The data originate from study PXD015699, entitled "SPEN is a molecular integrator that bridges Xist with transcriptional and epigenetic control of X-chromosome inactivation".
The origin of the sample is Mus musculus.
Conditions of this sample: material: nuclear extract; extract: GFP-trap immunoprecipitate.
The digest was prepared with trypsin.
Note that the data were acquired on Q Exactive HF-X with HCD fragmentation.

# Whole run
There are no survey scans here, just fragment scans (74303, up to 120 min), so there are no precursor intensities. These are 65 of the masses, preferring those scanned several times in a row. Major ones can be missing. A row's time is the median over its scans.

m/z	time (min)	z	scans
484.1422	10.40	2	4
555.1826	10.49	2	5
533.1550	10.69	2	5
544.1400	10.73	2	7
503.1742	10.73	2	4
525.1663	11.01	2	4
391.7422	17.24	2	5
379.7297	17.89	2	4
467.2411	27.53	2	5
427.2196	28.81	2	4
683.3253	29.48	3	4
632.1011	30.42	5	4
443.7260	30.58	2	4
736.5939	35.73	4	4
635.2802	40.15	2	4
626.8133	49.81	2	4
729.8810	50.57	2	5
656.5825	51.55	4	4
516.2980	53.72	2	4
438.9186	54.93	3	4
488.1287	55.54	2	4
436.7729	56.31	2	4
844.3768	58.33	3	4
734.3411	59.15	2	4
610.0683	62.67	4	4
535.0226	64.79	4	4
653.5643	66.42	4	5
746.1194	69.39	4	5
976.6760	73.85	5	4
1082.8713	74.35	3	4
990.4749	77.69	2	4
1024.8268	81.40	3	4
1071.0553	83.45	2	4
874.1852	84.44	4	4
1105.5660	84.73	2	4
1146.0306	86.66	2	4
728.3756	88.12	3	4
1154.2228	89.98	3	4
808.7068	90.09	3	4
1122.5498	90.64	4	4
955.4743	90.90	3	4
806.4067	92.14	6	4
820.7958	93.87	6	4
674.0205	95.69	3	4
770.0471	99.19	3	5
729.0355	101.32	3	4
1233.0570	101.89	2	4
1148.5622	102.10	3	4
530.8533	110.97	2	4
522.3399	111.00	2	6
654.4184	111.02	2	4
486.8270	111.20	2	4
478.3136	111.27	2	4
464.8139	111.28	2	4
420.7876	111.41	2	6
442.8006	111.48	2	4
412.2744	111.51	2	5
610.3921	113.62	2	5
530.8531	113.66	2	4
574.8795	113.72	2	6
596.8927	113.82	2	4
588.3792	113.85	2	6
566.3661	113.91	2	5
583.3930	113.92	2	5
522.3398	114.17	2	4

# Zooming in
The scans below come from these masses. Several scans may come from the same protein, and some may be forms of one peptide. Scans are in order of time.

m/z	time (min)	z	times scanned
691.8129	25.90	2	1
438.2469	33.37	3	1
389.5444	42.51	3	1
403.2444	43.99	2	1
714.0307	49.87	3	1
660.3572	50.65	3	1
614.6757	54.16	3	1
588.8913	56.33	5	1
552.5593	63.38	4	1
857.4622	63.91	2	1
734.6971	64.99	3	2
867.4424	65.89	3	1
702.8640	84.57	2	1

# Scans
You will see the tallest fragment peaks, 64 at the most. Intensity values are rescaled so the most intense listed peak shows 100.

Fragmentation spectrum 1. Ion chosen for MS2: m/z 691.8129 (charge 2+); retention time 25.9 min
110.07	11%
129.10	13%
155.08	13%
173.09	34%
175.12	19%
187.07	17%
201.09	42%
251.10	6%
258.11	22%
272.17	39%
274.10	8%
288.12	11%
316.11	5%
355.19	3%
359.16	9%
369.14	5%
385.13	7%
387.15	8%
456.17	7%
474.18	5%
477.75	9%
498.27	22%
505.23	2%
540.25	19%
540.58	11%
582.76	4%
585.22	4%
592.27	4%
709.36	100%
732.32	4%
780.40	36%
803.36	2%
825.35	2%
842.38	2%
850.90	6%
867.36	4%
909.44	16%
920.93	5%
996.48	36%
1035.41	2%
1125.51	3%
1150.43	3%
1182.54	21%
Match: AEGESEAPNPEPR
ID confidence: 0.99
Next best: none close
Labelled peaks:
ion	m/z
y6	709.36
b2	201.09
y2	272.17
y7	780.40
y9	996.48
a2	173.09
y4	498.27
b3	258.11
y11	1182.54
y1	175.12
internal EG	187.07
y8	909.44
internal SEA	288.12
a4	359.16
b4	387.15
internal GES	274.10
b5-H2O	456.17
b5	474.18
b4-H2O	369.14
internal EGE	316.11
b6-H2O	585.22
y6 2+	355.19
y10	1125.51

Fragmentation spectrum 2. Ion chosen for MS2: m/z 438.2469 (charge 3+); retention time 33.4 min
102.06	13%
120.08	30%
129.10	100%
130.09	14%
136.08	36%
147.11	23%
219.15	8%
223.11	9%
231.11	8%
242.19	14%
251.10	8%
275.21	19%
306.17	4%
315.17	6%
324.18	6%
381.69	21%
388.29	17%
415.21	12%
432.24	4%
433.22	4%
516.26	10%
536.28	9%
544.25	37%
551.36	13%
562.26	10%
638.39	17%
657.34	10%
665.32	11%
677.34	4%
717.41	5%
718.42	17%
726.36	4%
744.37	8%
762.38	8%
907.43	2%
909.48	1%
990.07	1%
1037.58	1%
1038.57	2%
Match: EFREISYLKK
ID confidence: 0.99
Next best: none close
Labelled peaks:
ion	m/z
y1-H2O	129.10
b4-H2O	544.25
imm(Y)	136.08
imm(F)	120.08
y1	147.11
b6 2+	381.69
y2	275.21
y5	638.39
y3	388.29
internal LK	242.19
y1-NH3	130.09
y4	551.36
a1	102.06
b3-H2O	415.21
b5-H2O	657.34
b4	562.26
internal SY-CO	223.11
b6-H2O	744.37
b6	762.38
internal SY	251.10
prec-H2O 3+	432.24
b3	433.22
b7-H2O	907.43

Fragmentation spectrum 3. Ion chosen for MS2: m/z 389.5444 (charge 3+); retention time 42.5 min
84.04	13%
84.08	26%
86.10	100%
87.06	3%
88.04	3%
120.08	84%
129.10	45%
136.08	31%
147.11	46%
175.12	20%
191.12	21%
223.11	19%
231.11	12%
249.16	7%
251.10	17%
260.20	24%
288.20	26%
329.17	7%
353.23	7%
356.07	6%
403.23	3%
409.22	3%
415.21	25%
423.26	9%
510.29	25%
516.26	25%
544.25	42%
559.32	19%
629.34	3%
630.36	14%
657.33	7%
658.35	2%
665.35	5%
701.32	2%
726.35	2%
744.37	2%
Match: [Glu->pyro-Glu]-EFREISYLK
ID confidence: 0.60
Next best: none close
Labelled peaks:
ion	m/z
imm(L/I)	86.10
imm(F)	120.08
y1	147.11
y1-H2O	129.10
b4	544.25
imm(Y)	136.08
imm(K-NH3)	84.08
b3	415.21
y4	510.29
a4	516.26
y2	260.20
internal SY-CO	223.11
internal SY	251.10
a1	84.04
a2	231.11
y3	423.26
b5 2+	329.17
b5	657.33
b6-H2O	726.35
b6	744.37

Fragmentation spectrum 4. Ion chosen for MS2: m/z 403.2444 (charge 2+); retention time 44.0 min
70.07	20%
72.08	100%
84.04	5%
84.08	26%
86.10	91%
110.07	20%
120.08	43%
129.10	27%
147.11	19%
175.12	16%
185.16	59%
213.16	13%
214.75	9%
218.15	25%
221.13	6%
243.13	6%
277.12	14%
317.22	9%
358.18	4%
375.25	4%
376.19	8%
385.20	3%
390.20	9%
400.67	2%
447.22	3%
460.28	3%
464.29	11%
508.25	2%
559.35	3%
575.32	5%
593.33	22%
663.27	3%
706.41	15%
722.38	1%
Match: VLEFVAK
ID confidence: 0.99
Next best: none close
Labelled peaks:
ion	m/z
imm(V)	72.08
imm(L/I)	86.10
a2	185.16
imm(F)	120.08
y1-H2O	129.10
imm(K-NH3)	84.08
y2	218.15
y5	593.33
y1	147.11
y6	706.41
internal EF	277.12
b2	213.16
y4	464.29
y3	317.22
internal LEF	390.20
internal EFV	376.19
internal LE	243.13
y5-H2O	575.32
imm(E-H2O)	84.04
internal EFV-H2O	358.18
internal EFVA	447.22

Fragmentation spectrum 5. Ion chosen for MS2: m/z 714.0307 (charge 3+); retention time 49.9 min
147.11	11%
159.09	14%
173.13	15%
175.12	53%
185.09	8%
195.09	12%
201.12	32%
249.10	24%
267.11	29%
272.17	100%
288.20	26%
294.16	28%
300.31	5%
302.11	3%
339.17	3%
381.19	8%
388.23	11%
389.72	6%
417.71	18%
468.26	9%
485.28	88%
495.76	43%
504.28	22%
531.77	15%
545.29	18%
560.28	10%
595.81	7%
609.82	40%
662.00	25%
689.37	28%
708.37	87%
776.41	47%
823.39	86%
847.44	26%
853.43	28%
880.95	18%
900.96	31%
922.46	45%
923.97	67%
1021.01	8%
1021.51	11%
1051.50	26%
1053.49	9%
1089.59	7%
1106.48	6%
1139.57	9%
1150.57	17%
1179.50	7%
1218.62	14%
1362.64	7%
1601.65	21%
Match: VGHSIRQPDVEVDGFSELR
ID confidence: 0.99
Next best: none close
Labelled peaks:
ion	m/z
internal SIRQ	485.28
y6	708.37
y7	823.39
y16 2+	923.97
y1	175.12
y8	922.46
b9 2+	495.76
b11 2+	609.82
internal SI	201.12
b16-H2O 2+	853.43
b3	294.16
y2	288.20
y9	1051.50
y17 3+	662.00
y4	504.28
b10 2+	545.29
y10	1150.57
internal SI-CO	173.13
b11	1218.62
internal GH	195.09
y18 2+ isotope	1021.51
b4	381.19
y18 2+	1021.01
b10	1089.59
b7 2+	389.72

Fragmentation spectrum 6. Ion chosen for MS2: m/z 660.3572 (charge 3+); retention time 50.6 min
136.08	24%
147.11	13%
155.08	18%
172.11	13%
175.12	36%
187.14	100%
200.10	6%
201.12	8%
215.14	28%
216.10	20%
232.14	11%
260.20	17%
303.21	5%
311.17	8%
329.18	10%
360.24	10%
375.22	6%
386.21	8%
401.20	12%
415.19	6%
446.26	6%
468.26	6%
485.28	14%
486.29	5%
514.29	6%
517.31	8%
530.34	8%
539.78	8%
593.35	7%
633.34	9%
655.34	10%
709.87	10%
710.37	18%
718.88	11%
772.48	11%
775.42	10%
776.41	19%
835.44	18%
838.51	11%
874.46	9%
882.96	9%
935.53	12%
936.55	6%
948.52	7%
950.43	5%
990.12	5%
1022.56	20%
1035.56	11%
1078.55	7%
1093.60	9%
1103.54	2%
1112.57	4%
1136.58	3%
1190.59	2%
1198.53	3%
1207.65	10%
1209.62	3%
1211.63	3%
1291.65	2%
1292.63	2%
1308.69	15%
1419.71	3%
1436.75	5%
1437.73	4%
Match: TLNTLQTNASYLEQVKR
ID confidence: 0.99
Next best: none close
Labelled peaks:
ion	m/z
a2	187.14
y1	175.12
b2	215.14
imm(Y)	136.08
internal NT	216.10
y8	1022.56
y12-NH3 2+	710.37
y11	1308.69
y7	935.53
y12 2+	718.88
y6	772.48
y12-H2O 2+	709.87
b3	329.18
y10	1207.65
y13 2+	775.42
y15 2+	882.96
y9	1093.60
y15-NH3 2+	874.46
y4	530.34
b3-H2O	311.17
internal QTNA	415.19
y12	1436.75
y2	303.21
y11-NH3	1291.65

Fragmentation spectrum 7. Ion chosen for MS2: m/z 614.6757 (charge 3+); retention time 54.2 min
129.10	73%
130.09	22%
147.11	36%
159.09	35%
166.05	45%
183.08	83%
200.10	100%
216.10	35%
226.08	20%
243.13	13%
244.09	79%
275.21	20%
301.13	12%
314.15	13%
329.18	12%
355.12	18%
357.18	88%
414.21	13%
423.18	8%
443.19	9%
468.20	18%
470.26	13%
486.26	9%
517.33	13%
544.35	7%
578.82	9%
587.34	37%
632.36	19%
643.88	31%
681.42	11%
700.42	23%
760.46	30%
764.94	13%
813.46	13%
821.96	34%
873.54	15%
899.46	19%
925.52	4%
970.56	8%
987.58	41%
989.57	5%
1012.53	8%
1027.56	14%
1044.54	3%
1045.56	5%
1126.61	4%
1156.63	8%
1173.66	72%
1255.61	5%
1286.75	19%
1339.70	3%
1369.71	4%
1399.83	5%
Match: AQNELIWNIKDELKK
ID confidence: 0.99
Next best: none close
Labelled peaks:
ion	m/z
b2	200.10
internal NEL	357.18
b2-NH3	183.08
internal NE	244.09
y1-H2O	129.10
y9	1173.66
y8	987.58
y9 2+	587.34
y1	147.11
internal NE-CO	216.10
imm(W)	159.09
y13 2+	821.96
y10 2+	643.88
y6	760.46
y11 2+	700.42
y1-NH3	130.09
y2	275.21
internal NE-H2O	226.08
y5	632.36
y10	1286.75
y7	873.54
y4	517.33
y12 2+	764.94
y13-NH3 2+	813.46
internal IWN	414.21
internal EL	243.13
b3	314.15
internal NELI	470.26
internal WN	301.13
internal IKDE	486.26
b4	443.19
y9-NH3 2+	578.82
y9-NH3	1156.63
y8-NH3	970.56
y11	1399.83

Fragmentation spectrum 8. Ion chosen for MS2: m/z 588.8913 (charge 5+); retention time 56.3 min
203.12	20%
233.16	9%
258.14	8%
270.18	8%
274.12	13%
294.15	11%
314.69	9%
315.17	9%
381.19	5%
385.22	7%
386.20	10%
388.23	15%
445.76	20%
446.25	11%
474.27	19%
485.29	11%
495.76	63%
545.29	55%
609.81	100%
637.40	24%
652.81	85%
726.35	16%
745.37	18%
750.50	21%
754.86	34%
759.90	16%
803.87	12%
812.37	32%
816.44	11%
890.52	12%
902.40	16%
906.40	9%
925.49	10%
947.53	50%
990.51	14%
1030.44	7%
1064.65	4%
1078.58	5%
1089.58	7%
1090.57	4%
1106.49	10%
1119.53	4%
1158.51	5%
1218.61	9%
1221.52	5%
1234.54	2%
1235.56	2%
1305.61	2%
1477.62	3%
Relative to scan 5, the neutral mass is about 800.35 Da heavier. Recurring here: scan 5's b3, b4, b9 2+, b10, b10 2+, b11 and b11 2+.
Match: VGHSIRQPDVEVDGFSELRWDDQQK
ID confidence: 0.90
Next best: none close
Labelled peaks:
ion	m/z
b11 2+	609.81
y10 2+	652.81
b9 2+	495.76
b10 2+	545.29
y12 2+	754.86
y13 2+	812.37
b14 2+	745.37
y11 2+	726.35
b9	990.51
y13-NH3 2+	803.87
internal SIRQ	485.29
b3	294.15
y3-NH3	386.20
b11	1218.61
y2-NH3	258.14
y3-H2O	385.22
b10	1089.58
b4	381.19

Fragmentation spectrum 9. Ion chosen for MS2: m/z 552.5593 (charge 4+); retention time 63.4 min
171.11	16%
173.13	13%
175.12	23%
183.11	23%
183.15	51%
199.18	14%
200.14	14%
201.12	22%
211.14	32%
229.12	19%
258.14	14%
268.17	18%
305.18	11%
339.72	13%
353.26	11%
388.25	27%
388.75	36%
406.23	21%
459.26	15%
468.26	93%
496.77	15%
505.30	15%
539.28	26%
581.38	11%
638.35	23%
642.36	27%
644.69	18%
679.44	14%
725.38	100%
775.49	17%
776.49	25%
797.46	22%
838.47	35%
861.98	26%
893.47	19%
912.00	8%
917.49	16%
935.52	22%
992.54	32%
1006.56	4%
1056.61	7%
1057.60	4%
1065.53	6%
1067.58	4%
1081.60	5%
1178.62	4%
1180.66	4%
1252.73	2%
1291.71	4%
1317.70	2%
Match: SGLQVEDLNRLNIIHVTGTK
ID confidence: 0.90
Next best: none close
Labelled peaks:
ion	m/z
y6	642.36
y15 2+	861.98
y14 2+	797.46
y4	406.23
y5	505.30
b3	258.14
y3	305.18

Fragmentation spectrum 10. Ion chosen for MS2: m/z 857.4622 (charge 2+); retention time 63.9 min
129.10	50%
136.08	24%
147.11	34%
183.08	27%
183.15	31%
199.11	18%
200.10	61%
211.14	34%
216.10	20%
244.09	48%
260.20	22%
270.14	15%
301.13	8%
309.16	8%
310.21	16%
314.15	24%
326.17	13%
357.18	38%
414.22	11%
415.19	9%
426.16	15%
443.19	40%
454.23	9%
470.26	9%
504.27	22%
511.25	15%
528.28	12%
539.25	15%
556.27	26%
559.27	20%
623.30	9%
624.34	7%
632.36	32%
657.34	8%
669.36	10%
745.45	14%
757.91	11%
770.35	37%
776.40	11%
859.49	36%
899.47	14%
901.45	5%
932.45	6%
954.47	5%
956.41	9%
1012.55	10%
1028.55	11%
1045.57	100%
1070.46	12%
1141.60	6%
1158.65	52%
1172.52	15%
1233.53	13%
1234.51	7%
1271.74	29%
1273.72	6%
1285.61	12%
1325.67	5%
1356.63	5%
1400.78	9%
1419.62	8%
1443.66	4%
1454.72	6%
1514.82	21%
Against scan 7, the neutral mass is about 128.10 Da lighter. Shared peaks include scan 7's b2, b3, b4 and y1. Moved by the same mass: scan 7's y5 to 504.27 (y4 here), y6 to 632.36 (y5 here), y7 to 745.45 (y6 here), y8 to 859.49 (y7 here), y9 to 1045.57 (y8 here).
Match: AQNELIWNIKDELK
ID confidence: 0.99
Next best: none close
Labelled peaks:
ion	m/z
y8	1045.57
b2	200.10
y9	1158.65
y1-H2O	129.10
internal NE	244.09
b4	443.19
internal NEL	357.18
y7	859.49
y1	147.11
y5	632.36
y10	1271.74
b2-NH3	183.08
b5	556.27
b3	314.15
y4	504.27
y2	260.20
y12	1514.82
internal NE-CO	216.10
b5-NH3	539.25
b4-NH3	426.16
y6	745.45
a5	528.28
internal IWN	414.22
y12 2+	757.91
y8-NH3	1028.55
b6	669.36
y11	1400.78
a4	415.19
internal NELI	470.26
internal WN	301.13
b12	1454.72

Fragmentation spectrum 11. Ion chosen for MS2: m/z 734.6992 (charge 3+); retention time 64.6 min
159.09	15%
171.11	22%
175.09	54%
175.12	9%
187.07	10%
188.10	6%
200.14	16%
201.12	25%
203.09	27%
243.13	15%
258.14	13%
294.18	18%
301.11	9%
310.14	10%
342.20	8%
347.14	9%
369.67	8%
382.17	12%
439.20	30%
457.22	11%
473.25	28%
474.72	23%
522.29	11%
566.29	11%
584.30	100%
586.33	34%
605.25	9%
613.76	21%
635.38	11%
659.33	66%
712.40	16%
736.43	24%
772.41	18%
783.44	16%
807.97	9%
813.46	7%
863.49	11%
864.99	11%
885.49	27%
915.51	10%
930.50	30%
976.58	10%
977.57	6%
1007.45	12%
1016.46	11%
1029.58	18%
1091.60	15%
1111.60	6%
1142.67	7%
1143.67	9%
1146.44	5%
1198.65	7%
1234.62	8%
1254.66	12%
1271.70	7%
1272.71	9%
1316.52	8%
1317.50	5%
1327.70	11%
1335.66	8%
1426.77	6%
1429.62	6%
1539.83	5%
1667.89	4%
Match: NTHATTHNAYDLEVIDIFK
ID confidence: 0.99
Next best: none close
Labelled peaks:
ion	m/z
b8 2+	439.20
b9 2+	474.72
b11 2+	613.76
y2	294.18
y9	1091.60
y10	1254.66
b7 2+	382.17
y4	522.29
y5	635.38
y7	863.49
y8	976.58
b11-NH3 2+	605.25
a2	188.10
Further peaks fit a co-eluting peptide: AMEEMNGKDLEGENIEIVFAKPPDQK (4+), giving b2 203.09, y5 584.30, y6 712.40, y7 783.44, y8 930.50, y10 1142.67, y11 1271.70

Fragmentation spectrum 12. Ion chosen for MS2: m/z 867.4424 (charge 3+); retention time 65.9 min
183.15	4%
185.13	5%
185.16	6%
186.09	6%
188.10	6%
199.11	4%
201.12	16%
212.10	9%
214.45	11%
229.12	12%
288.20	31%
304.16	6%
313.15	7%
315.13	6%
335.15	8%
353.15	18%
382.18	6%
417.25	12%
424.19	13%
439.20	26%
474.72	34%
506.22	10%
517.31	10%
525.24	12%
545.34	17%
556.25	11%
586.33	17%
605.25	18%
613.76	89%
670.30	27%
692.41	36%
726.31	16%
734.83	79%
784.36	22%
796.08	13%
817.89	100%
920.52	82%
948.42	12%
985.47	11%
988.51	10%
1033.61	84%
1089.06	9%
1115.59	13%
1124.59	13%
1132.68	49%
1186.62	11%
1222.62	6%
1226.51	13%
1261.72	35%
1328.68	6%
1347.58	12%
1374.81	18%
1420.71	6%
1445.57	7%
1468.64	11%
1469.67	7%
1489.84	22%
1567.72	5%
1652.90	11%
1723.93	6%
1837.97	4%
Against scan 11, the neutral mass is about 398.23 Da heavier. Recurring here: that scan's b7 2+, b8 2+, b9 2+ and b11 2+. Moved by the same mass: scan 11's y2 to 692.41 (y5 here), y4 to 920.52 (y7 here), y5 to 1033.61 (y8 here), y7 to 1261.72 (y10 here), y8 to 1374.81 (y11 here).
Match: NTHATTHNAYDLEVIDIFKIER
ID confidence: 0.99
Next best: none close
Labelled peaks:
ion	m/z
b11 2+	613.76
y8	1033.61
y7	920.52
b13 2+	734.83
y9	1132.68
y5	692.41
y10	1261.72
b9 2+	474.72
b12 2+	670.30
b8 2+	439.20
y12	1489.84
b14 2+	784.36
b11-NH3 2+	605.25
b3	353.15
y11	1374.81
y4	545.34
b13-NH3 2+	726.31
internal DL-CO	201.12
b11	1226.51
y19 2+	1124.59
b4	424.19
y19-H2O 2+	1115.59
y3	417.25
b5	525.24
b9	948.42
internal DL	229.12
b10 2+	556.25
b13	1468.64
y13	1652.90
y8 2+	517.31
y18 2+	1089.06
b3-H2O	335.15
internal NA	186.09
y2	304.16
a2	188.10
y14	1723.93
b7 2+	382.18
b14	1567.72
y15	1837.97

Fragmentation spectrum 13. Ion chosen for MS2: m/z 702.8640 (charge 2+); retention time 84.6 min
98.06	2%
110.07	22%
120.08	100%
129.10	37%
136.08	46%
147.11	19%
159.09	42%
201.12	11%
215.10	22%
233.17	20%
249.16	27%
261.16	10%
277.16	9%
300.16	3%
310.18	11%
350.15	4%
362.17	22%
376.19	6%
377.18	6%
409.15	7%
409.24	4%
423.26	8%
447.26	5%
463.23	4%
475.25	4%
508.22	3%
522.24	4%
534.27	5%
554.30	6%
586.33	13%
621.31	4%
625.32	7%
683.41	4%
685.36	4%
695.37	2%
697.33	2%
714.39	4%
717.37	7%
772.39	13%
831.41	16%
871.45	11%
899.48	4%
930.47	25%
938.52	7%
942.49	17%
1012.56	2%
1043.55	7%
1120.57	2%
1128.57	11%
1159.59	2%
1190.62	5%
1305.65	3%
Match: VDFLVNYMLYK
ID confidence: 0.99
Next best: none close
Labelled peaks:
ion	m/z
imm(F)	120.08
imm(Y)	136.08
y1-H2O	129.10
internal LY-CO	249.16
y7	930.47
b2	215.10
b3	362.17
internal FL-CO	233.17
y1	147.11
y6	831.41
y2	310.18
internal FL	261.16
internal LY	277.16
y3	423.26
y8	1043.55
y5	717.37
internal NYM	409.15
y4	554.30
internal VNY	377.18
internal DFL	376.19
y9	1190.62
a4	447.26
internal NYML	522.24
b4	475.25
internal VNYM	508.22
y10	1305.65

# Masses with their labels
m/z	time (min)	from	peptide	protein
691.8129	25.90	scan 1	AEGESEAPNPEPR	Srsf4
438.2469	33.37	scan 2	EFREISYLKK	Parp1
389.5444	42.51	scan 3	[Glu->pyro-Glu]-EFREISYLK (uncertain)	Parp1, if the peptide is right
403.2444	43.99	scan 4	VLEFVAK	Mageb16
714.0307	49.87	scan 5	VGHSIRQPDVEVDGFSELR	Parp1
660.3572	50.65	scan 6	TLNTLQTNASYLEQVKR	Fpgs
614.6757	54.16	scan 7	AQNELIWNIKDELKK	Parp1
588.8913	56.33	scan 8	VGHSIRQPDVEVDGFSELRWDDQQK	Parp1
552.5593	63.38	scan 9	SGLQVEDLNRLNIIHVTGTK	Fpgs
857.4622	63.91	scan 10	AQNELIWNIKDELK	Parp1
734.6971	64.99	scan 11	NTHATTHNAYDLEVIDIFK	Parp1
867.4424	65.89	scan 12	NTHATTHNAYDLEVIDIFKIER	Parp1
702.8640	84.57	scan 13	VDFLVNYMLYK	Mageb16

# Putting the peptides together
- Scans 2, 5, 7, 8, 10, 11 and 12: 7 peptides of Poly [ADP-ribose] polymerase (Parp1, Q921K2). These scans cover residues 60-84, 241-255, 339-348 and 820-841 of its 1014 residues. Scan 3 may belong here too.
- Scans 4 and 13: 2 peptides of Melanoma-associated antigen B16 (Mageb16, Q9CWV4). These scans cover residues 132-142 and 305-311 of its 363 residues.
- Scans 6 and 9: 2 peptides of Folylpolyglutamate synthase, mitochondrial (Fpgs, P48760). These scans cover residues 51-67 and 86-105 of its 587 residues.